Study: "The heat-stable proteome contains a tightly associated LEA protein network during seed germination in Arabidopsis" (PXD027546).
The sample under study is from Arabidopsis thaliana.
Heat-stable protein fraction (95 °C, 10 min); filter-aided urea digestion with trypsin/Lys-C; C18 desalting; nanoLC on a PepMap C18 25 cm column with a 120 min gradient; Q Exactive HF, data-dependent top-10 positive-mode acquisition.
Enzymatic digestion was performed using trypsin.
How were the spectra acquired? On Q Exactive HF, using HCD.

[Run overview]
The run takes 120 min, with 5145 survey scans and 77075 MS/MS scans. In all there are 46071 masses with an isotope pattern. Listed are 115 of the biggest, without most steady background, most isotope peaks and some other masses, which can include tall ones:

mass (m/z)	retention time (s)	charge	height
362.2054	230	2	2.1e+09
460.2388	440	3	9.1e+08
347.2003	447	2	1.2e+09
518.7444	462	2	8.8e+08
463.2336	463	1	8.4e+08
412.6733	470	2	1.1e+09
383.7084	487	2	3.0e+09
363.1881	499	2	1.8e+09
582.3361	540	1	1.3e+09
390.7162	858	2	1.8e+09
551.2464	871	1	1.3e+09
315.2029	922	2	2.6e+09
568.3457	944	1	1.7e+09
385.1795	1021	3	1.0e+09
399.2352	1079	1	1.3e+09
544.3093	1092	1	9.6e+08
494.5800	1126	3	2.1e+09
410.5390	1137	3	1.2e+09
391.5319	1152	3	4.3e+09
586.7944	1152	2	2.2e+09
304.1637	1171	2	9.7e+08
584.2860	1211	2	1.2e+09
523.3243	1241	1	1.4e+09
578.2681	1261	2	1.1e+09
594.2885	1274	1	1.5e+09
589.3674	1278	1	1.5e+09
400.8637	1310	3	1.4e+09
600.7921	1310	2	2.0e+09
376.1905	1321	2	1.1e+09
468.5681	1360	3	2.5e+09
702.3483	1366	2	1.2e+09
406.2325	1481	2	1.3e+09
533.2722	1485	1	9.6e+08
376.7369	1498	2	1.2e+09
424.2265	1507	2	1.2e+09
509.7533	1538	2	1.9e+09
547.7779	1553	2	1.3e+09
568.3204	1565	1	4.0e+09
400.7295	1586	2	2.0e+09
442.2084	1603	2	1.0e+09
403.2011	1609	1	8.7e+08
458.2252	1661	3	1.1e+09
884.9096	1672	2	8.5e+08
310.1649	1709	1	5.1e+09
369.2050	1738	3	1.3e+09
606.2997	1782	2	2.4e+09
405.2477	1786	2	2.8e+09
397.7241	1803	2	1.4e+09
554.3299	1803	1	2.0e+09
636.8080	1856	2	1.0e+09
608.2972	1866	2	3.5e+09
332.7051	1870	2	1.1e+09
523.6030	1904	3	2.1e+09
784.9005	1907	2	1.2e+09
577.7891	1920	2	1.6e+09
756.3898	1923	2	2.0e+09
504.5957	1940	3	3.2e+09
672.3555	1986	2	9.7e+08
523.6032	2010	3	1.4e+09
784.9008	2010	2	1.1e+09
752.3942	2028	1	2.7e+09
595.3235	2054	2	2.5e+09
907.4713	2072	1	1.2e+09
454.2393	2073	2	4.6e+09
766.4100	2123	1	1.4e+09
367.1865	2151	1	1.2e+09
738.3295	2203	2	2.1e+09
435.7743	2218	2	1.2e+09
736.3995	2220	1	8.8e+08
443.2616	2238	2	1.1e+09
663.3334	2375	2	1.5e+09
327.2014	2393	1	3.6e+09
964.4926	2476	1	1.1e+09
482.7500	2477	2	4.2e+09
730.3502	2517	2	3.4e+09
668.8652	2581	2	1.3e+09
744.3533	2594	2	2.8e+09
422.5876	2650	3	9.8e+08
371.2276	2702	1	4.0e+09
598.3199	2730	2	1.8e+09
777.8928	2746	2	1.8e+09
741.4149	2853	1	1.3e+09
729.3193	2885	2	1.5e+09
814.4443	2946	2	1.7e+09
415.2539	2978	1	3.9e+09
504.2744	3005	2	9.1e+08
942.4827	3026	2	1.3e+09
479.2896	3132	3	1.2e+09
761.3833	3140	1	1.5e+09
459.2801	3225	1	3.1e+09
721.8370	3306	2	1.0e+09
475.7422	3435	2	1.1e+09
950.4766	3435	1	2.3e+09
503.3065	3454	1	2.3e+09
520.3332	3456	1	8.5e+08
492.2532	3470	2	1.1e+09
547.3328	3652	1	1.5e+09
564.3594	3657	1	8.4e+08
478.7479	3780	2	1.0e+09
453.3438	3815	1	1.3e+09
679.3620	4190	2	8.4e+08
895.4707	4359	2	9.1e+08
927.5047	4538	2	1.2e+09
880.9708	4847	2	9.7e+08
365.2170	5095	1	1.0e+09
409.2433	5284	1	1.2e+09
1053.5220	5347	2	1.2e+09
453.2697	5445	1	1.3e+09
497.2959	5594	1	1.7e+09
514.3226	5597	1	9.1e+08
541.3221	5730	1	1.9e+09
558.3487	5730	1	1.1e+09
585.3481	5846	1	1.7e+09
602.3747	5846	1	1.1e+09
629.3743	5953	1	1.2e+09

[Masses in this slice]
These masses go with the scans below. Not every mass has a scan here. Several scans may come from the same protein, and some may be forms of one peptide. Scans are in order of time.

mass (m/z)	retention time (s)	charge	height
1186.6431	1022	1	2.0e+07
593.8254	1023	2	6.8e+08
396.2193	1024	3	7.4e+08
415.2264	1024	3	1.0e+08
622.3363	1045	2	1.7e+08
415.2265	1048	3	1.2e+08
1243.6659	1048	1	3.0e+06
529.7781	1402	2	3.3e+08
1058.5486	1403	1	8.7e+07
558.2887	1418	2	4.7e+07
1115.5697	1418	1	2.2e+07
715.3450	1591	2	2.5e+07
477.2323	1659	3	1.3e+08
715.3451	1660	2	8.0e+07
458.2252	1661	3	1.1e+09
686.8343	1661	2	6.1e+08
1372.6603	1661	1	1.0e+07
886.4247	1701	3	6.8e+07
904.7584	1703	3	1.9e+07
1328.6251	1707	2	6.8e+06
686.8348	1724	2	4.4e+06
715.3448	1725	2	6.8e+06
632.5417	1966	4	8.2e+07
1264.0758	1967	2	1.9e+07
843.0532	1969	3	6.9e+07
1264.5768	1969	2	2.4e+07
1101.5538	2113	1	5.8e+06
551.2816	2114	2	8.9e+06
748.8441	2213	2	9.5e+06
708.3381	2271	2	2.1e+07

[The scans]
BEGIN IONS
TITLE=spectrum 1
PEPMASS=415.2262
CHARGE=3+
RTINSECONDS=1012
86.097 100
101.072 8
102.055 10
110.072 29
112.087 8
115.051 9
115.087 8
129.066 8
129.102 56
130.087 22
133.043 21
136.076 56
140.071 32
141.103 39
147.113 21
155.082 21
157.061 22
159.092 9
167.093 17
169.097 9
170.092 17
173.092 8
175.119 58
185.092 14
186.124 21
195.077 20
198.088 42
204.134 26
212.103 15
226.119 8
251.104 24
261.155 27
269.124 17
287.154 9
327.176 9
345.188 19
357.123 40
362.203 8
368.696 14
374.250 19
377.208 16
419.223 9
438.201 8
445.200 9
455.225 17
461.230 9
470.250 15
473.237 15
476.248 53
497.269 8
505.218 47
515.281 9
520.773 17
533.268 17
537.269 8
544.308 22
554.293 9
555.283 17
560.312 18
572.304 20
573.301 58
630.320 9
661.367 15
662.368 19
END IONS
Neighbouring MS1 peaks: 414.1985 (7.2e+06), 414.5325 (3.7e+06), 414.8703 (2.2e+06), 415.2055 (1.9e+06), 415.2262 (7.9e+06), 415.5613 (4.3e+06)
Suggested sequence: [Carbamidomethyl]-KGETVVPGGTGGK (uncertain, 60%); K[Carbamidomethyl]GETVVPGGTGGK (outside chance, 10%); something unlisted (outside chance, 30%)
The fragments leave the site open.
Source protein: Em-like protein GEA6 (EM6, Q02973), if the peptide is right
Peaks accounted for, assuming the first: 573.301 [y7] | 129.102 [y1-18] | 476.248 [y6] | 261.155 [y3] | 204.134 [y2] | 544.308 [a5] | 130.087 [y1-17] | 186.124 [b1] | 147.113 [y1] | 572.304 [b5] | 555.283 [b5-17] | 455.225 [b4-18] | 520.773 [b11^2+] | 212.103 [int(PGG)] | 473.237 [b4] | 102.055 [Imm-E] | 554.293 [b5-18] | 419.223 [y5] | 287.154 [y7^2+] | 173.092 [y4-17^2+] | 226.119 [b2-17] | 362.203 [y4]

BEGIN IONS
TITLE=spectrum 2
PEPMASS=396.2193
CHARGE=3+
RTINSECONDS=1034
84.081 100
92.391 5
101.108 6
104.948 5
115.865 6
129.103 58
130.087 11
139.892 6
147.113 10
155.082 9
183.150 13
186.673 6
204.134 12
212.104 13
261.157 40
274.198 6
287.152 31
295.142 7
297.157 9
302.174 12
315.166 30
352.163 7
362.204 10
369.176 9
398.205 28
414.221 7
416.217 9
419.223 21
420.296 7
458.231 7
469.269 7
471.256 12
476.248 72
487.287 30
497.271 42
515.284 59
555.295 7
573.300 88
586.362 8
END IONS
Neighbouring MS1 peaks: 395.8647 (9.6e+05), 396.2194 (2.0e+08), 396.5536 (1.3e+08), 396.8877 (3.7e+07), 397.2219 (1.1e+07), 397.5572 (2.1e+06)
Suggested sequence: KGETVVPGGTGGK (secure, 99%)
Source protein: Em-like protein GEA6 (EM6, Q02973)
Peaks accounted for: 84.081 [Imm-K-17] | 573.300 [y7] | 476.248 [y6] | 515.284 [b5] | 129.103 [y1-18] | 497.271 [b5-18] | 261.157 [y3] | 287.152 [y7^2+] | 487.287 [a5] | 315.166 [b3] | 398.205 [b4-18] | 419.223 [y5] | 212.104 [int(PGG)] | 204.134 [y2] | 130.087 [y1-17] | 147.113 [y1] | 362.204 [y4] | 155.082 [int(PG)] | 297.157 [b3-18] | 416.217 [b4] | 458.231 [y6-18] | 101.108 [a1]

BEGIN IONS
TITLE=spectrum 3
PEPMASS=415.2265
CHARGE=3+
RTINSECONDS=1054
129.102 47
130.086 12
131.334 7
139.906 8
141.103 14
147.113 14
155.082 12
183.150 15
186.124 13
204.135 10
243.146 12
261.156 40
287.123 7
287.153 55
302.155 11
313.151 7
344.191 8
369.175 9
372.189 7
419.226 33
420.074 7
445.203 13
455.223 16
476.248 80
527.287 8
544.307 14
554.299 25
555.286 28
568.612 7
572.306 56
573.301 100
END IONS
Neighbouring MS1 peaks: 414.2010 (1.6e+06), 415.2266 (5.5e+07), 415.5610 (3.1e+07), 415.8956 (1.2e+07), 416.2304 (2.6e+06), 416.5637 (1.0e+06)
Against scan 2, this peptide measures about 57.02 Da heavier. Recurring here: that scan's y1, y2, y3, y5, y6, y7 and y7^2+. Shifted by that mass: scan 2's b3 to 372.189, b5 to 572.306.
Suggested sequence: [Carbamidomethyl]-KGETVVPGGTGGK (probable, 85%); something unlisted (outside chance, 15%)
Source protein: Em-like protein GEA6 (EM6, Q02973)
Peaks accounted for: 573.301 [y7] | 476.248 [y6] | 572.306 [b5] | 287.153 [y7^2+] | 129.102 [y1-18] | 261.156 [y3] | 419.226 [y5] | 554.299 [b5-18] | 455.223 [b4-18] | 544.307 [a5] | 147.113 [y1] | 186.124 [b1] | 243.146 [b2] | 155.082 [int(PG)] | 130.086 [y1-17] | 204.135 [y2] | 344.191 [a3] | 372.189 [b3] | 313.151 [int(PGGT)]

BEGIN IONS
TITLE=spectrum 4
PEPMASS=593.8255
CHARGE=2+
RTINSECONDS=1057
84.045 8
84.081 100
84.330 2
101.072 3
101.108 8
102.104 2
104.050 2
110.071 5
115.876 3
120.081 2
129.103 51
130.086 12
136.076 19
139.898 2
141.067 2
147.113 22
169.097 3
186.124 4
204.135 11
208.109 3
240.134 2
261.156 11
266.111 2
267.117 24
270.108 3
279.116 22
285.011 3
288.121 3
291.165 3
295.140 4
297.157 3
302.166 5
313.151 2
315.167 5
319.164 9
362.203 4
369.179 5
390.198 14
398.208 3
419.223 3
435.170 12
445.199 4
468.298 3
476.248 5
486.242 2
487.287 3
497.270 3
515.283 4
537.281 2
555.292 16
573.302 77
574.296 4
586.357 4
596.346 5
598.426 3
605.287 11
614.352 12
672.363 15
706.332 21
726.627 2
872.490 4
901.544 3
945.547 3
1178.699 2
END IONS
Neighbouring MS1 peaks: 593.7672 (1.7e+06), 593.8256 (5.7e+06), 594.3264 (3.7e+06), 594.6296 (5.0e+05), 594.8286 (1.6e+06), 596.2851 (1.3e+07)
Same neutral mass as scan 2, at another charge and at about the same time. Shared peaks include scan 2's b5, y1, y2, y3, y4, y5, y6 and y7.
Suggested sequence: KGETVVPGGTGGK (secure, 99%)
Source protein: Em-like protein GEA6 (EM6, Q02973)
Peaks accounted for: 84.081 [Imm-K-17] | 573.302 [y7] | 129.103 [y1-18] | 147.113 [y1] | 555.292 [y7-18] | 672.363 [y8] | 614.352 [b6] | 130.086 [y1-17] | 261.156 [y3] | 204.135 [y2] | 101.108 [a1] | 84.045 [Imm-E-18] | 476.248 [y6] | 315.167 [b3] | 596.346 [b6-18] | 186.124 [b2] | 515.283 [b5] | 586.357 [a6] | 872.490 [y10] | 362.203 [y4] | 270.108 [int(GET-18)] | 297.157 [b3-18] | 497.270 [b5-18] | 419.223 [y5] | 487.287 [a5] | 398.208 [b4-18] | 169.097 [b2-17] | 288.121 [int(GET)] | 313.151 [int(PGGT)]

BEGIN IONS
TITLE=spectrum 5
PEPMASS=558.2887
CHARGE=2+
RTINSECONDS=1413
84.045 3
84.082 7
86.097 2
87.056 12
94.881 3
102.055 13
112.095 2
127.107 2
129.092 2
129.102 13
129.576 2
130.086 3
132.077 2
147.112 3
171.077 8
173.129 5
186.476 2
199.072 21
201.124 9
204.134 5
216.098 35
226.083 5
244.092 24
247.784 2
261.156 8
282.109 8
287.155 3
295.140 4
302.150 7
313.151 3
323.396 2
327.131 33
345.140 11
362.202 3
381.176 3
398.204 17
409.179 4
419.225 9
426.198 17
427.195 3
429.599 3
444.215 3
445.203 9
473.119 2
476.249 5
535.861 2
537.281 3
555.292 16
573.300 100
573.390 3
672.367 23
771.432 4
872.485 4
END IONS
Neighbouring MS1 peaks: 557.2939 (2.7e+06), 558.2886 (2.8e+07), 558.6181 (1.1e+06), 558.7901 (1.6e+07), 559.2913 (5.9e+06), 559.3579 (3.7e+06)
Suggested sequence: [Carbamyl]-AETVVPGGTGGK (probable, 85%); something unlisted (outside chance, 15%)
Source protein: a variant or close relative of Em-like protein GEA6 (EM6, Q02973)
Peaks accounted for: 573.300 [y7] | 216.098 [a2] | 327.131 [b3-18] | 244.092 [b2] | 672.367 [y8] | 426.198 [b4-18] | 555.292 [y7-18] | 102.055 [Imm-E] | 129.102 [y1-18] | 87.056 [a1] | 345.140 [b3] | 419.225 [y5] | 201.124 [int(TV)] | 261.156 [y3] | 84.082 [Imm-K-17] | 173.129 [int(TV-28)] | 476.249 [y6] | 204.134 [y2] | 226.083 [b2-18] | 872.485 [y10] | 771.432 [y9] | 362.202 [y4] | 130.086 [y1-17] | 313.151 [int(PGGT)] | 427.195 [int(PGGTGG)] | 84.045 [Imm-E-18] | 147.112 [y1] | 287.155 [y7^2+] | 444.215 [b4]

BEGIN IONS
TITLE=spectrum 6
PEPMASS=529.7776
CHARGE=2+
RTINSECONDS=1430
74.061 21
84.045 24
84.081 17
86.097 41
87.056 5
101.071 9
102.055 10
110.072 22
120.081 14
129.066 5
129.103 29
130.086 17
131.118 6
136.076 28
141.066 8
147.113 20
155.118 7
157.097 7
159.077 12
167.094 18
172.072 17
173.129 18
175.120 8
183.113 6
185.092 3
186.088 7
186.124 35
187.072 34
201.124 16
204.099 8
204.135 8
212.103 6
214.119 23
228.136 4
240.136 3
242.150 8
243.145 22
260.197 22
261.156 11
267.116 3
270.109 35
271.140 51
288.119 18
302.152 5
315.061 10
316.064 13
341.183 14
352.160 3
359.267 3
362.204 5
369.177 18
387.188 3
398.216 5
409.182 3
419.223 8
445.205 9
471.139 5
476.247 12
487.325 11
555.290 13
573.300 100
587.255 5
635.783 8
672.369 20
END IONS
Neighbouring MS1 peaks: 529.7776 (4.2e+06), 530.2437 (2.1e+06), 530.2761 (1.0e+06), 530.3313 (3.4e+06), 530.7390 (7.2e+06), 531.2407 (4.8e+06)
Against scan 2, the neutral mass is about 128.10 Da lighter. Recurring here: scan 2's y1, y2, y3, y4, y5, y6 and y7. Moved by the same mass: scan 2's b3 to 187.072 (b2 here), b4 to 288.119 (b3 here), b5 to 387.188 (b4 here).
Suggested sequence: GETVVPGGTGGK (secure, 99%)
Source protein: Em-like protein GEA6 (EM6, Q02973)
Peaks accounted for: 573.300 [y7] | 186.124 [y2-18] | 270.109 [b3-18] | 187.072 [b2] | 129.103 [y1-18] | 84.045 [Imm-E-18] | 243.145 [y3-18] | 74.061 [Imm-T] | 672.369 [y8] | 147.113 [y1] | 369.177 [b4-18] | 288.119 [b3] | 130.086 [y1-17] | 84.081 [Imm-K-17] | 555.290 [y7-18] | 476.247 [y6] | 159.077 [a2] | 261.156 [y3] | 102.055 [Imm-E] | 204.135 [y2] | 419.223 [y5] | 212.103 [int(PGG)] | 362.204 [y4] | 387.188 [b4]

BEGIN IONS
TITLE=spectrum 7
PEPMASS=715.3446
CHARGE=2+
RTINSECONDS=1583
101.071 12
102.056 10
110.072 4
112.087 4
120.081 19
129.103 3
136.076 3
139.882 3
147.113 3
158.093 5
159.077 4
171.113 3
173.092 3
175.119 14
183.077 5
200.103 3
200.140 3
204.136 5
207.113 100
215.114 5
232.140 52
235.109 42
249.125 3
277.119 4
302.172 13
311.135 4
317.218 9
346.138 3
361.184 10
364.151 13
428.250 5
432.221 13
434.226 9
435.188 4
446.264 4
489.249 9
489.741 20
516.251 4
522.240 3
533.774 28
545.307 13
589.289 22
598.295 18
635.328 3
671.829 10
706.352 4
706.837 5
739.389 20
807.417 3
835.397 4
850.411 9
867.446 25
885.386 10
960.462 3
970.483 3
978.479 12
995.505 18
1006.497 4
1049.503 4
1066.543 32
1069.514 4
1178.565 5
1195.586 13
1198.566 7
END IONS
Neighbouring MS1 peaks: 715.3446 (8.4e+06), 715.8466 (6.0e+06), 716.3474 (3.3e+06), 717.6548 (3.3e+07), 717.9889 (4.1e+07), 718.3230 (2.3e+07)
Suggested sequence: SFEAQQH[Carbamidomethyl]LAEGR (probable, 90%)
Source protein: Em-like protein GEA6 (EM6, Q02973)
Peaks accounted for: 207.113 [a2] | 232.140 [y2] | 235.109 [b2] | 1066.543 [y9] | 533.774 [y9^2+] | 867.446 [y7] | 589.289 [y10-18^2+] | 489.741 [y8-17^2+] | 739.389 [y6] | 120.081 [Imm-F] | 995.505 [y8] | 598.295 [y10^2+] | 175.119 [y1] | 432.221 [y4] | 545.307 [y5] | 1195.586 [y10] | 364.151 [b3] | 978.479 [y8-17] | 101.071 [Imm-Q] | 885.386 [b7] | 361.184 [y3] | 671.829 [y11^2+] | 102.056 [Imm-E] | 489.249 [y8-18^2+] | 850.411 [y7-17] | 434.226 [y7^2+] | 158.093 [y1-17] | 706.837 [parent-17^2+] | 215.114 [y2-17] | 1178.565 [y10-17] | 1069.514 [b9] | 277.119 [int(FE)] | 110.072 [Imm-H] | 435.188 [b4] | 112.087 [Imm-R-17] | 522.240 [int(AQQH[Carbamidomethyl])] | 200.103 [int(AQ)] | 346.138 [b3-18] | 249.125 [int(FE-28)]

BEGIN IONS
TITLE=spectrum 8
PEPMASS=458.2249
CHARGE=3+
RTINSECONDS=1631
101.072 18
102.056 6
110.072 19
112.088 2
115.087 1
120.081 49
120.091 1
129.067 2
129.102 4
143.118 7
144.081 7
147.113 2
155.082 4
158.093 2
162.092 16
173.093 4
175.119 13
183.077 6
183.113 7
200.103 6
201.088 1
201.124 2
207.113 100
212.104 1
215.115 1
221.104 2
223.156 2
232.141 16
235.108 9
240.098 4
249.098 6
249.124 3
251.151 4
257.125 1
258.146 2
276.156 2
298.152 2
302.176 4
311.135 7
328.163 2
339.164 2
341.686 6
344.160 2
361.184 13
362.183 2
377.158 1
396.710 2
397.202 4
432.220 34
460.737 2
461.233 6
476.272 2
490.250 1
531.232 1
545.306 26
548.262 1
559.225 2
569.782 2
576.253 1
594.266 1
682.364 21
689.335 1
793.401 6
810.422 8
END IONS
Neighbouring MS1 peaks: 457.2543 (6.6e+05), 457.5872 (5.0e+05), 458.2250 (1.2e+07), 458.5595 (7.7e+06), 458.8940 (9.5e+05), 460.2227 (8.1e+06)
Relative to scan 7, this peptide measures about 57.02 Da lighter. Recurring here: scan 7's b2, y1, y2, y3, y4 and y5. Shifted by that mass, divided by the ion's charge: that scan's y6 to 682.364, y7 to 810.422, y10^2+ to 569.782.
Suggested sequence: SFEAQQHLAEGR (secure, 99%)
Source protein: Em-like protein GEA6 (EM6, Q02973)
Peaks accounted for: 207.113 [a2] | 120.081 [Imm-F] | 432.220 [y4] | 545.306 [y5] | 682.364 [y6] | 110.072 [Imm-H] | 101.072 [Imm-Q] | 232.141 [y2] | 361.184 [y3] | 175.119 [y1] | 235.108 [b2] | 810.422 [y7] | 183.077 [int(EA-18)] | 200.103 [int(AQ)] | 793.401 [y7-17] | 461.233 [y8-17^2+] | 102.056 [Imm-E] | 341.686 [y6^2+] | 251.151 [int(HL)] | 173.093 [int(EA-28)] | 397.202 [y7-17^2+] | 158.093 [y1-17] | 223.156 [int(HL-28)] | 112.088 [Imm-R-17] | 344.160 [y3-17] | 328.163 [int(AQQ)] | 396.710 [y7-18^2+] | 569.782 [y10^2+] | 460.737 [y8-18^2+] | 257.125 [int(QQ)] | 215.115 [y2-17] | 201.088 [int(EA)]

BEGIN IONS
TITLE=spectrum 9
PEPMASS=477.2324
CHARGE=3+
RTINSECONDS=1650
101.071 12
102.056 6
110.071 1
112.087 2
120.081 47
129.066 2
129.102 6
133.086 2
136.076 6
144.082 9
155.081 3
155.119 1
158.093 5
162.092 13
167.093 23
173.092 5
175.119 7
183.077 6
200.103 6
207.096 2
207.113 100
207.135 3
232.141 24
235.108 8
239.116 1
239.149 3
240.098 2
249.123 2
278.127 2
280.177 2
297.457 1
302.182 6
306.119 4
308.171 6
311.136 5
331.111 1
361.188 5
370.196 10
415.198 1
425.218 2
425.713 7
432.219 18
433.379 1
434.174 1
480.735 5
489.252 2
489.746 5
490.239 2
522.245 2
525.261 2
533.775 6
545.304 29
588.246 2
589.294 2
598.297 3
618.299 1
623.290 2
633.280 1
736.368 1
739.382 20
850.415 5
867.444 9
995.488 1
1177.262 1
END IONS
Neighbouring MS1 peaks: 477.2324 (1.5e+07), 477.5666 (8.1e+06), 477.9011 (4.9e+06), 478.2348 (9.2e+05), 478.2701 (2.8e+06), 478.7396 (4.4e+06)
Same neutral mass as scan 7, at another charge. Recurring here: that scan's y2, y3, y4, y5, y6, y7, y9^2+ and y10^2+.
Suggested sequence: SFEAQQH[Carbamidomethyl]LAEGR (probable, 90%)
Source protein: Em-like protein GEA6 (EM6, Q02973)
Peaks accounted for: 207.113 [a2] | 120.081 [Imm-F] | 545.304 [y5] | 232.141 [y2] | 739.382 [y6] | 432.219 [y4] | 101.071 [Imm-Q] | 370.196 [y6^2+] | 867.444 [y7] | 235.108 [b2] | 175.119 [y1] | 425.713 [y7-17^2+] | 200.103 [int(AQ)] | 308.171 [int(H[Carbamidomethyl]L)] | 533.775 [y9^2+] | 102.056 [Imm-E] | 489.746 [y8-17^2+] | 850.415 [y7-17] | 158.093 [y1-17] | 361.188 [y3] | 598.297 [y10^2+] | 425.218 [y7-18^2+] | 489.252 [y8-18^2+] | 525.261 [y9-17^2+] | 280.177 [int(H[Carbamidomethyl]L-28)] | 112.087 [Imm-R-17] | 589.294 [y10-18^2+] | 522.245 [int(AQQH[Carbamidomethyl])] | 415.198 [y4-17] | 110.071 [Imm-H]

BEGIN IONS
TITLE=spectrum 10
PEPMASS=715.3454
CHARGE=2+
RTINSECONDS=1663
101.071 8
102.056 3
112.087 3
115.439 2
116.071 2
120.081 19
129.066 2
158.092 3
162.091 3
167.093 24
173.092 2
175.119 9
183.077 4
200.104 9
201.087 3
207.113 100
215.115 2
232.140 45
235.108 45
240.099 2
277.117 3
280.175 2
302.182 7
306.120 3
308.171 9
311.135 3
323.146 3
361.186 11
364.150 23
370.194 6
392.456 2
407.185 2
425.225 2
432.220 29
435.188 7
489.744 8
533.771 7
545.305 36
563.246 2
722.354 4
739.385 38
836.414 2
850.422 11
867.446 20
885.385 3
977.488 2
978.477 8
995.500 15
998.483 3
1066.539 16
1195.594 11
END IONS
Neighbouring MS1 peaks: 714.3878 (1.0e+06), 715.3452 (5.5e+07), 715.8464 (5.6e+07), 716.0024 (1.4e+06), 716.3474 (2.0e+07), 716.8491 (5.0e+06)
The same neutral mass as scan 9, in a different charge state and at about the same time. The peaks in common include that scan's y2, y3, y4, y5, y6, y6^2+, y7 and y9^2+.
Suggested sequence: SFEAQQH[Carbamidomethyl]LAEGR (probable, 90%)
Source protein: Em-like protein GEA6 (EM6, Q02973)
Peaks accounted for: 207.113 [a2] | 235.108 [b2] | 232.140 [y2] | 739.385 [y6] | 545.305 [y5] | 432.220 [y4] | 364.150 [b3] | 867.446 [y7] | 120.081 [Imm-F] | 1066.539 [y9] | 995.500 [y8] | 850.422 [y7-17] | 1195.594 [y10] | 361.186 [y3] | 200.104 [int(AQ)] | 175.119 [y1] | 308.171 [int(H[Carbamidomethyl]L)] | 101.071 [Imm-Q] | 489.744 [y8-17^2+] | 978.477 [y8-17] | 435.188 [b4] | 533.771 [y9^2+] | 370.194 [y6^2+] | 183.077 [int(EA-18)] | 722.354 [y6-17] | 102.056 [Imm-E] | 158.092 [y1-17] | 885.385 [b7] | 277.117 [int(FE)] | 323.146 [int(QH[Carbamidomethyl])] | 201.087 [int(EA)] | 112.087 [Imm-R-17] | 173.092 [int(EA-28)] | 280.175 [int(H[Carbamidomethyl]L-28)] | 425.225 [y7-18^2+] | 977.488 [y8-18] | 215.115 [y2-17] | 563.246 [b5]

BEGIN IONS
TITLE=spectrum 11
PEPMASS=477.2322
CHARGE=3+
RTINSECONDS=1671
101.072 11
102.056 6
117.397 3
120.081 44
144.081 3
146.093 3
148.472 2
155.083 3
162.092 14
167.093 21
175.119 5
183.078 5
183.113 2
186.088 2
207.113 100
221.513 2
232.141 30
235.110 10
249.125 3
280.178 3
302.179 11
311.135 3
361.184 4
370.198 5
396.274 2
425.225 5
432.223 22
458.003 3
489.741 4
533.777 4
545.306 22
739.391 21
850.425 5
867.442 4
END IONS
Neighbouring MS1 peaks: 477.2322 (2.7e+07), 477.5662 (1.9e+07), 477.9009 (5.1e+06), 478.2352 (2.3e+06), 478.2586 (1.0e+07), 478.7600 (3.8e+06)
Same neutral mass as scan 7, in a different charge state. Shared peaks include scan 7's y1, y2, y3, y4, y5, y6, y7 and y9^2+.
Suggested sequence: SFEAQQH[Carbamidomethyl]LAEGR (probable, 90%)
Source protein: Em-like protein GEA6 (EM6, Q02973)
Peaks accounted for: 207.113 [a2] | 120.081 [Imm-F] | 232.141 [y2] | 432.223 [y4] | 545.306 [y5] | 739.391 [y6] | 101.072 [Imm-Q] | 235.110 [b2] | 102.056 [Imm-E] | 370.198 [y6^2+] | 850.425 [y7-17] | 425.225 [y7-18^2+] | 175.119 [y1] | 867.442 [y7] | 533.777 [y9^2+] | 489.741 [y8-17^2+] | 361.184 [y3]

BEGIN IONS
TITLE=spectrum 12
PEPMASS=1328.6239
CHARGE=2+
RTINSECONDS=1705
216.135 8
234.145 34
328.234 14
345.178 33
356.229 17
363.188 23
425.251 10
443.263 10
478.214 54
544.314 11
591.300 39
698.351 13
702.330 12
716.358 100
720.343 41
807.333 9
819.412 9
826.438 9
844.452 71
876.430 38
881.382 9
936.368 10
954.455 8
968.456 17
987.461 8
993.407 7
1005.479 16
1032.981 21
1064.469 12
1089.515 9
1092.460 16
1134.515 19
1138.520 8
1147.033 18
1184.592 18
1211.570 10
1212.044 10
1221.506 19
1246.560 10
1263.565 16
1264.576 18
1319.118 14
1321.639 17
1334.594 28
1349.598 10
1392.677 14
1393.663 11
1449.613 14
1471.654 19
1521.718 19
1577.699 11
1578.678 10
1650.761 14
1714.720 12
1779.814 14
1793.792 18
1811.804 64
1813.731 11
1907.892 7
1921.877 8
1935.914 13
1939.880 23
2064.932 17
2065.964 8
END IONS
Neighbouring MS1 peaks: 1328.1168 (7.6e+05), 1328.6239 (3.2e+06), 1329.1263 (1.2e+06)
Suggested sequence: KGGLSTGDKPGGEHAEEEGVEIDESK at M+1 (secure, 99%)
Source protein: Em-like protein GEA6 (EM6, Q02973)
Peaks accounted for: 716.358 [b8] | 844.452 [b9] | 1811.804 [y17] | 478.214 [y4] | 720.343 [y6] | 591.300 [y5] | 876.430 [y8] | 234.145 [y2] | 345.178 [y3-18] | 1334.594 [y12] | 1939.880 [y18] | 363.188 [y3] | 1032.981 [b21^2+] | 1471.654 [y13] | 1134.515 [y10] | 1521.718 [b16] | 1793.792 [y17-18] | 1264.576 [y11 isotope] | 1147.033 [b23^2+] | 1184.592 [b13] | 2064.932 [b21] | 968.456 [b20^2+] | 1321.639 [b14] | 356.229 [b4] | 1005.479 [y9] | 1263.565 [y11] | 1392.677 [b15] | 1319.118 [parent-18^2+] | 1650.761 [b17] | 328.234 [a4] | 1779.814 [b18] | 698.351 [b8-18] | 1935.914 [b20] | 702.330 [y6-18] | 1714.720 [y16] | 544.314 [b6] | 425.251 [b5-18] | 1211.570 [b24^2+] | 1246.560 [b25-17^2+] | 443.263 [b5] | 819.412 [y7] | 826.438 [b9-18] | 1089.515 [b22^2+] | 1138.520 [b23-17^2+] | 1921.877 [y18-18] | 987.461 [y9-18] | 216.135 [y2-18]

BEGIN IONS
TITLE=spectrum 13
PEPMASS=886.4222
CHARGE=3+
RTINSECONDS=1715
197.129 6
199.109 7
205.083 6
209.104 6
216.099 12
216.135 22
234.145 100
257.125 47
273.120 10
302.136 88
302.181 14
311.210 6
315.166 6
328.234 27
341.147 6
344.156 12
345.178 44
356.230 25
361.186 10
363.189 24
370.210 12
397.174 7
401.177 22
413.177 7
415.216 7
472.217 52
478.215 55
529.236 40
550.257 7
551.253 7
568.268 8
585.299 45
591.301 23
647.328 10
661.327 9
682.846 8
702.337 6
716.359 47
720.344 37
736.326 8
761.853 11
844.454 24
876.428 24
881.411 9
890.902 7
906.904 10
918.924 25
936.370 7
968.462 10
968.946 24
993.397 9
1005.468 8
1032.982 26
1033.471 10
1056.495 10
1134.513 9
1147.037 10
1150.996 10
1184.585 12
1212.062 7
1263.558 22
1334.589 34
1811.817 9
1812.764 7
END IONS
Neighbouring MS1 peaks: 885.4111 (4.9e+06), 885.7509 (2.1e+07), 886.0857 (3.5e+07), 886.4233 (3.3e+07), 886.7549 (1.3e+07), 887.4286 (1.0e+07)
Suggested sequence: KGGLSTGDKPGGEHAEEEGVEIDESK at M+2 (secure, 99%)
Source protein: Em-like protein GEA6 (EM6, Q02973)
Peaks accounted for: 234.145 [y2] | 478.215 [y4] | 716.359 [b8] | 345.178 [y3-18] | 720.344 [y6] | 1334.589 [y12] | 328.234 [a4] | 1032.982 [b21^2+] | 918.924 [b19^2+] | 356.230 [b4] | 363.189 [y3] | 844.454 [b9] | 876.428 [y8] | 591.301 [y5] | 216.135 [y2-18] | 1263.558 [y11] | 1184.585 [b13] | 1147.037 [b23^2+] | 968.462 [b20^2+] | 661.327 [b14^2+] | 1134.513 [y10] | 881.411 [b18-18^2+] | 1811.817 [y17] | 1005.468 [y9] | 736.326 [y13^2+] | 209.104 [int(HA)] | 702.337 [y6-18] | 315.166 [int(GGLS)] | 341.147 [int(PGGE)]

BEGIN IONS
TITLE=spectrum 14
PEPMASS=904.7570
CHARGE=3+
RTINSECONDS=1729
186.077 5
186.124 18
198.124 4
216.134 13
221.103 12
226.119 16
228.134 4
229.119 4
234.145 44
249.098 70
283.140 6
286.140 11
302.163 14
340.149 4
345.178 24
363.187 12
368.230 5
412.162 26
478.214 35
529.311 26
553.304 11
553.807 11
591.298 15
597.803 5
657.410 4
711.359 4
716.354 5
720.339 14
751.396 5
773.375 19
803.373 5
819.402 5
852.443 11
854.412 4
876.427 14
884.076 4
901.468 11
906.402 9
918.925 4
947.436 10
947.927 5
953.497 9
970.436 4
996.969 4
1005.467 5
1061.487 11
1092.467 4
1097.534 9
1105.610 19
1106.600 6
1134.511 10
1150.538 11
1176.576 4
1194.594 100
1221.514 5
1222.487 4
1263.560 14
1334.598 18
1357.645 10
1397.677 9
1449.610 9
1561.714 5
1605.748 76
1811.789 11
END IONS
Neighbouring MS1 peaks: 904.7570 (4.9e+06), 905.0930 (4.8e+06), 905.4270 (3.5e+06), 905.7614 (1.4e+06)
Suggested sequence: [Carbamidomethyl]-KGGLSTGDKPGGEHAEEEGVEIDESK (uncertain, 50%); K[Carbamidomethyl]GGLSTGDKPGGEHAEEEGVEIDESK (outside chance, 25%); something unlisted (outside chance, 25%)
The fragments leave the site open.
Source protein: Em-like protein GEA6 (EM6, Q02973), if the peptide is right
Peaks accounted for, assuming the first: 234.145 [y2] | 478.214 [y4] | 345.178 [y3-18] | 773.375 [b8] | 1334.598 [y12] | 186.124 [b1] | 226.119 [b2-17] | 591.298 [y5] | 876.427 [y8] | 1263.560 [y11] | 720.339 [y6] | 216.134 [y2-18] | 363.187 [y3] | 286.140 [int(EGV)] | 901.468 [b9] | 1811.789 [y17] | 1061.487 [b21^2+] | 947.436 [b19^2+] | 1134.511 [y10] | 906.402 [y17^2+] | 283.140 [b3-17] | 1005.467 [y9] | 1561.714 [b16-17] | 716.354 [b15-18^2+] | 819.402 [y7] | 229.119 [int(VE)] | 854.412 [b17^2+] | 970.436 [y18^2+] | 918.925 [b18^2+] | 996.969 [b20^2+] | 198.124 [b4-18^2+] | 228.134 [int(GGL)]

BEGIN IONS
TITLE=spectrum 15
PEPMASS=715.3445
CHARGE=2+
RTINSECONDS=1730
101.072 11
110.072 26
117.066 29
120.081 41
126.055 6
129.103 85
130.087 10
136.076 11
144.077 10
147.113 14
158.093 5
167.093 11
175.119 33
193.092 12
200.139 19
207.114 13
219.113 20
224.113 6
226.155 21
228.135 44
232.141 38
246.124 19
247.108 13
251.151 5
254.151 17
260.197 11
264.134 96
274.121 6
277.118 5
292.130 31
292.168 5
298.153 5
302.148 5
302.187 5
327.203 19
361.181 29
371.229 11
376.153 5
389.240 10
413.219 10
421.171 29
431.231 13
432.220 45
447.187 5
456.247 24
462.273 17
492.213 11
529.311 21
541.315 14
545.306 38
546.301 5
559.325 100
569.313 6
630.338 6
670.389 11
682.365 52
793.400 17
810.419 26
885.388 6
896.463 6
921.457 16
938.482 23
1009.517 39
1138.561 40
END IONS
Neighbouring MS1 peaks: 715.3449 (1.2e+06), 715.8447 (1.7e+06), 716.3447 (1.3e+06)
Same precursor as scan 7, but 2 min later. A modification may sit on another residue here, which would move the fragments between the two sites. Recurring here: scan 7's b7, y1, y2, y3, y4 and y5.
Suggested sequence: [Carbamidomethyl]-SFEAQQHLAEGR (favoured, 70%); something unlisted (outside chance, 30%)
Source protein: Em-like protein GEA6 (EM6, Q02973), if the peptide is right
Peaks accounted for: 264.134 [a2] | 682.365 [y6] | 432.220 [y4] | 120.081 [Imm-F] | 1138.561 [y10] | 1009.517 [y9] | 545.306 [y5] | 232.141 [y2] | 175.119 [y1] | 292.130 [b2] | 361.181 [y3] | 117.066 [a1] | 421.171 [b3] | 810.419 [y7] | 110.072 [Imm-H] | 938.482 [y8] | 793.400 [y7-17] | 921.457 [y8-17] | 101.072 [Imm-Q] | 492.213 [b4] | 274.121 [b2-18] | 885.388 [b7] | 158.093 [y1-17] | 251.151 [int(HL)] | 277.118 [int(FE)]

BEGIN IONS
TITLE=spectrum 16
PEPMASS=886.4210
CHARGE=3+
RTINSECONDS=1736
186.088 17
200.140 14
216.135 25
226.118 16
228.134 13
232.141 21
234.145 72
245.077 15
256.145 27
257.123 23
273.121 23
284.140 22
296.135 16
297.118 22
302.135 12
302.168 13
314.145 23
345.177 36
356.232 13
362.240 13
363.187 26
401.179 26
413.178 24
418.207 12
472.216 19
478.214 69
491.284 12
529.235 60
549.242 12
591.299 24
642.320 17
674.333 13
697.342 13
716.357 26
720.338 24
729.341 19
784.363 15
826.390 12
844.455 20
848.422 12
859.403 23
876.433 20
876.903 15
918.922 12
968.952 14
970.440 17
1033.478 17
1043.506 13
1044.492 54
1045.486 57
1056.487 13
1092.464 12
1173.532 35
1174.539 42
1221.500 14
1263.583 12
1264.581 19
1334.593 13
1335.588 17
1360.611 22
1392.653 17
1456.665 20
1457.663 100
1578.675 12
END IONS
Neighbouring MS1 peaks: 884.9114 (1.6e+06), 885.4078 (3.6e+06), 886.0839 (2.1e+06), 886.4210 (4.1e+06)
Suggested sequence: KGGLSTGDKPGGEHAEEEGVEIDESK at M+2 (secure, 99%)
Source protein: Em-like protein GEA6 (EM6, Q02973)
Peaks accounted for: 234.145 [y2] | 478.214 [y4] | 345.177 [y3-18] | 363.187 [y3] | 716.357 [b8] | 216.135 [y2-18] | 591.299 [y5] | 720.338 [y6] | 859.403 [y8-17] | 876.433 [y8] | 844.455 [b9] | 970.440 [y18^2+] | 1335.588 [y12 isotope] | 226.118 [b3-17] | 302.168 [int(LST)] | 1334.593 [y12] | 356.232 [b4] | 228.134 [int(GGL)] | 549.242 [int(PGGEHA)] | 918.922 [b19^2+]

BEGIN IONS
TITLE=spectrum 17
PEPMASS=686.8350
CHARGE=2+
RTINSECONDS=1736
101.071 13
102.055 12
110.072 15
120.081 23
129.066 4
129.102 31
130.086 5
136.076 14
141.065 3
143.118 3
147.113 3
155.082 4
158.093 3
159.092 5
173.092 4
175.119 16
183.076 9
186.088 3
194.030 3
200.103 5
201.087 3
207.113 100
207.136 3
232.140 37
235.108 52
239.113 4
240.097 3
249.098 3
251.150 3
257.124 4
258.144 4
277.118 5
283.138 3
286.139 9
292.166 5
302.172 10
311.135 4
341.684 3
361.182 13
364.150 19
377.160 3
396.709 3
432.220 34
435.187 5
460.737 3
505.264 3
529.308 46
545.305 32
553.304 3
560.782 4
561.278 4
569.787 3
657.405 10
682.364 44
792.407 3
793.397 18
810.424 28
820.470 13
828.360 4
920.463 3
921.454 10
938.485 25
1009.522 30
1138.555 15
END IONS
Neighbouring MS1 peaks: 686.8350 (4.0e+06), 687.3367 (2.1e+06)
The same neutral mass as scan 8, in a different charge state, but 2 min later. Shared peaks include that scan's y2, y3, y4, y5, y6, y6^2+, y7 and y10^2+.
Suggested sequence: SFEAQQHLAEGR (secure, 99%)
Source protein: Em-like protein GEA6 (EM6, Q02973)
Peaks accounted for: 207.113 [a2] | 235.108 [b2] | 682.364 [y6] | 232.140 [y2] | 432.220 [y4] | 545.305 [y5] | 1009.522 [y9] | 810.424 [y7] | 938.485 [y8] | 120.081 [Imm-F] | 364.150 [b3] | 793.397 [y7-17] | 175.119 [y1] | 1138.555 [y10] | 110.072 [Imm-H] | 361.182 [y3] | 101.071 [Imm-Q] | 102.055 [Imm-E] | 921.454 [y8-17] | 183.076 [int(EA-18)] | 200.103 [int(AQ)] | 435.187 [b4] | 277.118 [int(FE)] | 173.092 [int(EA-28)] | 561.278 [y10-17^2+] | 828.360 [b7] | 257.124 [int(QQ)] | 560.782 [y10-18^2+] | 460.737 [y8-18^2+] | 341.684 [y6^2+] | 158.093 [y1-17] | 201.087 [int(EA)] | 251.150 [int(HL)] | 920.463 [y8-18] | 505.264 [y9^2+] | 792.407 [y7-18] | 569.787 [y10^2+] | 396.709 [y7-18^2+]

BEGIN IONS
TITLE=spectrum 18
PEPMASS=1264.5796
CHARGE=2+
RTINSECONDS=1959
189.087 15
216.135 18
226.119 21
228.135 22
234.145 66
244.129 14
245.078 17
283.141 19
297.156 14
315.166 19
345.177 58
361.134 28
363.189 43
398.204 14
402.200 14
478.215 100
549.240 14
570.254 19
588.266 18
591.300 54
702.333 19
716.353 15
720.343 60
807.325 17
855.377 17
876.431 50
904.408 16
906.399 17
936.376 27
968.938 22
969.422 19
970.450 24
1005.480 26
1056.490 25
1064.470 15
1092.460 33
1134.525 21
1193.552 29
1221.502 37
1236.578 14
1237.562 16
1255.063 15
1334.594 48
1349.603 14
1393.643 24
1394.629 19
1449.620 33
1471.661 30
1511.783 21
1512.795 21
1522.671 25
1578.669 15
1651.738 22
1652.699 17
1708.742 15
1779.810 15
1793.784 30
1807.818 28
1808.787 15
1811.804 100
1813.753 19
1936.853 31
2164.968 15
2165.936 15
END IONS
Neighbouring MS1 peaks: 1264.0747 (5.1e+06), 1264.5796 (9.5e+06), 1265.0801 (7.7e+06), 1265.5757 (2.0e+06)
Suggested sequence: GGLSTGDKPGGEHAEEEGVEIDESK at M+1 (secure, 99%)
Source protein: Em-like protein GEA6 (EM6, Q02973)
Peaks accounted for: 1811.804 [y17] | 478.215 [y4] | 234.145 [y2] | 720.343 [y6] | 345.177 [y3-18] | 591.300 [y5] | 876.431 [y8] | 1334.594 [y12] | 363.189 [y3] | 1936.853 [b20] | 1471.661 [y13] | 1793.784 [y17-18] | 1193.552 [b13] | 1807.818 [b19] | 361.134 [int(STGD)] | 1005.480 [y9] | 1522.671 [b16] | 1056.490 [b12] | 1393.643 [b15] | 970.450 [y18^2+] | 968.938 [b20^2+] | 228.135 [b3] | 1651.738 [b17] | 1134.525 [y10] | 702.333 [y6-18] | 315.166 [b4] | 570.254 [b7-18] | 216.135 [y2-18] | 588.266 [b7] | 906.399 [y17^2+] | 245.078 [int(DE)] | 904.408 [b19^2+] | 189.087 [int(ST)] | 716.353 [b8] | 1255.063 [parent-18^2+] | 1708.742 [b18] | 2164.968 [b22] | 1779.810 [a19] | 244.129 [int(DK)] | 549.240 [int(PGGEHA)] | 297.156 [b4-18] | 398.204 [b5-18] | 402.200 [int(TGDK)]

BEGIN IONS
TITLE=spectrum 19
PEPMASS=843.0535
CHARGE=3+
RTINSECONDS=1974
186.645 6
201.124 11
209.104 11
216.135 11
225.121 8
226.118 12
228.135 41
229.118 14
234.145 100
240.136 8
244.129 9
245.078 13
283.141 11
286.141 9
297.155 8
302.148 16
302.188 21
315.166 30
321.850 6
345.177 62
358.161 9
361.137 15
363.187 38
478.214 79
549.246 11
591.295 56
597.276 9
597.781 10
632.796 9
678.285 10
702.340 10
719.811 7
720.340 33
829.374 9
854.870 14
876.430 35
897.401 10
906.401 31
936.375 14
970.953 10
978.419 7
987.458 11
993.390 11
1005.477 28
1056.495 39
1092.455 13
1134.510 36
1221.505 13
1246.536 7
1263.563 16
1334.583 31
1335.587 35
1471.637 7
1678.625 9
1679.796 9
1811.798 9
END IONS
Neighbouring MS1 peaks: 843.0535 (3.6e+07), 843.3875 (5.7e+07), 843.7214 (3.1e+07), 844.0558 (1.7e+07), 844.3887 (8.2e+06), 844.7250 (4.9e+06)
Suggested sequence: GGLSTGDKPGGEHAEEEGVEIDESK (secure, 99%)
Source protein: Em-like protein GEA6 (EM6, Q02973)
Peaks accounted for: 234.145 [y2] | 478.214 [y4] | 345.177 [y3-18] | 591.295 [y5] | 228.135 [b3] | 1056.495 [b12] | 363.187 [y3] | 1134.510 [y10] | 876.430 [y8] | 1335.587 [y12 isotope] | 720.340 [y6] | 1334.583 [y12] | 906.401 [y17^2+] | 315.166 [b4] | 1005.477 [y9] | 1263.563 [y11] | 361.137 [int(STGD)] | 229.118 [int(VE)] | 854.870 [b18^2+] | 245.078 [int(DE)] | 987.458 [y9-18] | 209.104 [int(HA)] | 216.135 [y2-18] | 201.124 [int(LS)] | 597.781 [b13^2+ isotope] | 897.401 [y17-18^2+] | 702.340 [y6-18] | 829.374 [y15^2+] | 286.141 [int(EGV)] | 1811.798 [y17] | 244.129 [int(DK)] | 358.161 [int(EID)] | 632.796 [b14^2+] | 597.276 [b13^2+] | 297.155 [b4-18] | 1471.637 [y13] | 1246.536 [y11-17]

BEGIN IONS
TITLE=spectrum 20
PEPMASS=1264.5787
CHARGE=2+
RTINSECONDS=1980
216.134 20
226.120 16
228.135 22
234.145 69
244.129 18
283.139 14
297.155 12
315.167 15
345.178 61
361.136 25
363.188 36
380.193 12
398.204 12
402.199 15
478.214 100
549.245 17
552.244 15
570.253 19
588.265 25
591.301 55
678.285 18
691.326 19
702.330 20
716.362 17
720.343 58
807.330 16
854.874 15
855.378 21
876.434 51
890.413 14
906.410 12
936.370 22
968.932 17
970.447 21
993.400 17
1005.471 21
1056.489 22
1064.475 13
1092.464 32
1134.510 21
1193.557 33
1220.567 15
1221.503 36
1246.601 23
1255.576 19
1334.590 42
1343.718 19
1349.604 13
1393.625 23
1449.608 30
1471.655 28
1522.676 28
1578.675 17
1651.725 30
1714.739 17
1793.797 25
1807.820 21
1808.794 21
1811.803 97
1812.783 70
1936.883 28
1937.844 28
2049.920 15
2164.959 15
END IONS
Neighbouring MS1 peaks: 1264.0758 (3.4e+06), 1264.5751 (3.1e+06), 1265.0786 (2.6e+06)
Suggested sequence: GGLSTGDKPGGEHAEEEGVEIDESK at M+1 (secure, 99%)
Source protein: Em-like protein GEA6 (EM6, Q02973)
Peaks accounted for: 478.214 [y4] | 1811.803 [y17] | 234.145 [y2] | 345.178 [y3-18] | 720.343 [y6] | 591.301 [y5] | 876.434 [y8] | 1334.590 [y12] | 363.188 [y3] | 1193.557 [b13] | 1651.725 [b17] | 1936.883 [b20] | 1471.655 [y13] | 1522.676 [b16] | 588.265 [b7] | 1793.797 [y17-18] | 361.136 [int(STGD)] | 1246.601 [b14-18] | 1393.625 [b15] | 228.135 [b3] | 1056.489 [b12] | 970.447 [y18^2+] | 1807.820 [b19] | 1005.471 [y9] | 855.378 [b18^2+ isotope] | 1134.510 [y10] | 702.330 [y6-18] | 216.134 [y2-18] | 1255.576 [parent-17^2+] | 570.253 [b7-18] | 244.129 [int(DK)] | 716.362 [b8] | 968.932 [b20^2+] | 549.245 [int(PGGEHA)] | 1714.739 [y16] | 2049.920 [b21] | 2164.959 [b22] | 315.167 [b4] | 402.199 [int(TGDK)] | 854.874 [b18^2+] | 398.204 [b5-18] | 297.155 [b4-18] | 906.410 [y17^2+]

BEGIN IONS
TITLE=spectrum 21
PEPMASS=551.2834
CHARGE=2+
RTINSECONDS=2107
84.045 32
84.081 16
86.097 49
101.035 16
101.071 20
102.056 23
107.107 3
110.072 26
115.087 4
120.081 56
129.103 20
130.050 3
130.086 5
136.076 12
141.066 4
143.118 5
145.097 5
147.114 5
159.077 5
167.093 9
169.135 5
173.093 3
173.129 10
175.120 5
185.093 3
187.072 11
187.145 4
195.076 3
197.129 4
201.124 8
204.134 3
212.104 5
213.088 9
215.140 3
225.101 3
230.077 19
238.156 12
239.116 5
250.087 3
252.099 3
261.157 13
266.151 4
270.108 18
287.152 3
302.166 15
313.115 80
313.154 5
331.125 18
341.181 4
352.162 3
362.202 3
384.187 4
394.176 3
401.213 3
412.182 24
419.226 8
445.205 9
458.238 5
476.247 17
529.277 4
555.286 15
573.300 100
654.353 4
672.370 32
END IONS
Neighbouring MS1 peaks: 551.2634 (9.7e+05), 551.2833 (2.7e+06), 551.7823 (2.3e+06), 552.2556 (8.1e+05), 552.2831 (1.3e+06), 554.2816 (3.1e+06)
Relative to scan 6, the neutral mass is about 43.01 Da heavier. Shared peaks include that scan's y1, y2, y3, y4, y5, y6, y7 and y8. Moved by the same mass: that scan's b2 to 230.077, b3 to 331.125.
Suggested sequence: [Carbamyl]-GETVVPGGTGGK (probable, 90%)
Source protein: Em-like protein GEA6 (EM6, Q02973)
Peaks accounted for: 573.300 [y7] | 313.115 [b3-18] | 672.370 [y8] | 84.045 [Imm-E-18] | 412.182 [b4-18] | 102.056 [Imm-E] | 129.103 [y1-18] | 230.077 [b2] | 331.125 [b3] | 476.247 [y6] | 84.081 [Imm-K-17] | 101.035 [b1] | 555.286 [y7-18] | 261.157 [y3] | 173.129 [int(TV-28)] | 419.226 [y5] | 201.124 [int(TV)] | 169.135 [int(VP-28)] | 147.114 [y1] | 212.104 [int(PGG)] | 130.086 [y1-17] | 458.238 [y6-18] | 159.077 [int(GT)] | 141.066 [int(GT-18)] | 654.353 [y8-18] | 197.129 [int(VP)] | 401.213 [y5-18] | 362.202 [y4] | 287.152 [y7^2+] | 204.134 [y2]

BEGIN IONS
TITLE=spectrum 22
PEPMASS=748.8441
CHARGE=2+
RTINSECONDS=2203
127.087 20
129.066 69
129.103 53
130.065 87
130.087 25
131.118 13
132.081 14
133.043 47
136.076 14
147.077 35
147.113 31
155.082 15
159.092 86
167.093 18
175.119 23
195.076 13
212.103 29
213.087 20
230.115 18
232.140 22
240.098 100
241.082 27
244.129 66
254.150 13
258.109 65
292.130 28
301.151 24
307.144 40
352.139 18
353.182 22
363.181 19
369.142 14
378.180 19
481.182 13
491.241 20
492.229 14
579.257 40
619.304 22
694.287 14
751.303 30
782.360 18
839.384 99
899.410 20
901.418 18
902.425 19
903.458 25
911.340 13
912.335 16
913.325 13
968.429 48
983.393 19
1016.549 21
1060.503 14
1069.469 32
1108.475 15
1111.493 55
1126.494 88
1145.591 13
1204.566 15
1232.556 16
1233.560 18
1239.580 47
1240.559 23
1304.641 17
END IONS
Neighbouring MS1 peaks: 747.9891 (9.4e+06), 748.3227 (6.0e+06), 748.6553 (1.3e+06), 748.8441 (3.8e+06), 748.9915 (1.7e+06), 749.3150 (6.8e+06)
Suggested sequence: EQLGTEGYQQMGR (secure, 99%)
Source protein: Em-like protein GEA6 (EM6, Q02973)
Peaks accounted for: 240.098 [b2-18] | 839.384 [y7] | 1126.494 [y10] | 258.109 [b2] | 968.429 [y8] | 1239.580 [y11] | 1069.469 [y9] | 241.082 [b2-17] | 175.119 [y1] | 619.304 [y5] | 232.140 [y2] | 353.182 [b3-18] | 491.241 [y4] | 363.181 [y3] | 782.360 [y6] | 230.115 [a2] | 1108.475 [y10-18] | 136.076 [Imm-Y]

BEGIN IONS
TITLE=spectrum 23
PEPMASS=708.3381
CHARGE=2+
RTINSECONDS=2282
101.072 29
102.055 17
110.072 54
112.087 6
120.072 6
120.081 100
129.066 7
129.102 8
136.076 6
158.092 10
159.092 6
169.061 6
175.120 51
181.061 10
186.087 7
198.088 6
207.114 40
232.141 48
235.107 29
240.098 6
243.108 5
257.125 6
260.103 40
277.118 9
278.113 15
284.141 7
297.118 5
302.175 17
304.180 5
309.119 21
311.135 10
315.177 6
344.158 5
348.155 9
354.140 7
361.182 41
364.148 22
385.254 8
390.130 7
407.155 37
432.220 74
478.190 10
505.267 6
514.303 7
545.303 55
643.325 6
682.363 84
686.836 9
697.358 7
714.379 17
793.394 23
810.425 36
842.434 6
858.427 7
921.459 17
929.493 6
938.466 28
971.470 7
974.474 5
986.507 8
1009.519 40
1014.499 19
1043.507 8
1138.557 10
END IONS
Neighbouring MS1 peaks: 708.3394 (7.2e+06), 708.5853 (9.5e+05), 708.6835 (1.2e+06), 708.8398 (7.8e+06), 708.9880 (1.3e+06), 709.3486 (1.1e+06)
Compared with scan 17, the neutral mass is about 43.01 Da heavier. The peaks in common include that scan's y4, y5, y6, y7, y8, y9, y9^2+ and y10. Shifted by that mass: scan 17's b2 to 278.113, b3 to 407.155, b4 to 478.190.
Suggested sequence: [Carbamyl]-SFEAQQHLAEGR (probable, 90%)
Source protein: Em-like protein GEA6 (EM6, Q02973)
Peaks accounted for: 120.081 [Imm-F] | 682.363 [y6] | 432.220 [y4] | 545.303 [y5] | 110.072 [Imm-H] | 175.120 [y1] | 232.141 [y2] | 361.182 [y3] | 1009.519 [y9] | 260.103 [b2-18] | 407.155 [b3] | 810.425 [y7] | 101.072 [Imm-Q] | 938.466 [y8] | 793.394 [y7-17] | 102.055 [Imm-E] | 921.459 [y8-17] | 278.113 [b2] | 1138.557 [y10] | 478.190 [b4] | 158.092 [y1-17] | 277.118 [int(FE)] | 348.155 [int(FEA)] | 112.087 [Imm-R-17] | 643.325 [y11^2+] | 505.267 [y9^2+] | 257.125 [int(QQ)] | 344.158 [y3-17]

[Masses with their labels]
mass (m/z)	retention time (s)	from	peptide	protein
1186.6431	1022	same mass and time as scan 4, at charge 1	KGETVVPGGTGGK	EM6
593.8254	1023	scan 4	KGETVVPGGTGGK	EM6
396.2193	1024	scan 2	KGETVVPGGTGGK	EM6
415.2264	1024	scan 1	[Carbamidomethyl]-KGETVVPGGTGGK (uncertain)	EM6, if the peptide is right
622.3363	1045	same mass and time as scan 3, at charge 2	[Carbamidomethyl]-KGETVVPGGTGGK	EM6
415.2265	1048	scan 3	[Carbamidomethyl]-KGETVVPGGTGGK	EM6
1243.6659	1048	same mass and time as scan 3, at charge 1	[Carbamidomethyl]-KGETVVPGGTGGK	EM6
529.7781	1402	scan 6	GETVVPGGTGGK	EM6
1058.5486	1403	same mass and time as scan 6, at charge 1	GETVVPGGTGGK	EM6
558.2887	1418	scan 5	[Carbamyl]-AETVVPGGTGGK	a variant or close relative of EM6
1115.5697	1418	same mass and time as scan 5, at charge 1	[Carbamyl]-AETVVPGGTGGK	a variant or close relative of EM6
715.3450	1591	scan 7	SFEAQQH[Carbamidomethyl]LAEGR	EM6
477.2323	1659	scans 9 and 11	SFEAQQH[Carbamidomethyl]LAEGR	EM6
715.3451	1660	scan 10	SFEAQQH[Carbamidomethyl]LAEGR	EM6
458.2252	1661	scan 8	SFEAQQHLAEGR	EM6
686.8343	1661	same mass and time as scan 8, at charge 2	SFEAQQHLAEGR	EM6
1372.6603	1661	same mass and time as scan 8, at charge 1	SFEAQQHLAEGR	EM6
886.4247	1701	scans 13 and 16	KGGLSTGDKPGGEHAEEEGVEIDESK at M+2	EM6
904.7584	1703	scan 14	[Carbamidomethyl]-KGGLSTGDKPGGEHAEEEGVEIDESK (only a guess)	EM6, if the peptide is right
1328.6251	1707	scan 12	KGGLSTGDKPGGEHAEEEGVEIDESK at M+1	EM6
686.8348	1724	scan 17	SFEAQQHLAEGR	EM6
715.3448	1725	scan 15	[Carbamidomethyl]-SFEAQQHLAEGR (uncertain)	EM6, if the peptide is right
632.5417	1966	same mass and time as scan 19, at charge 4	GGLSTGDKPGGEHAEEEGVEIDESK	EM6
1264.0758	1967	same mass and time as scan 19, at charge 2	GGLSTGDKPGGEHAEEEGVEIDESK	EM6
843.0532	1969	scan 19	GGLSTGDKPGGEHAEEEGVEIDESK	EM6
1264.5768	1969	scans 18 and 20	GGLSTGDKPGGEHAEEEGVEIDESK at M+1	EM6
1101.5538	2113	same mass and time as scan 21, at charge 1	[Carbamyl]-GETVVPGGTGGK	EM6
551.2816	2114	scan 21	[Carbamyl]-GETVVPGGTGGK	EM6
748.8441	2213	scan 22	EQLGTEGYQQMGR	EM6
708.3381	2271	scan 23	[Carbamyl]-SFEAQQHLAEGR	EM6

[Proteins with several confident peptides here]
- Scans 2, 3, 4, 5, 6, 7, 8, 9, 10, 11, 12, 13, 16, 17, 18, 19, 20, 21, 22 and 23: 7 peptides of Em-like protein GEA6 (EM6, Q02973) or of its close relatives. Scans 1, 14 and 15 may belong here too.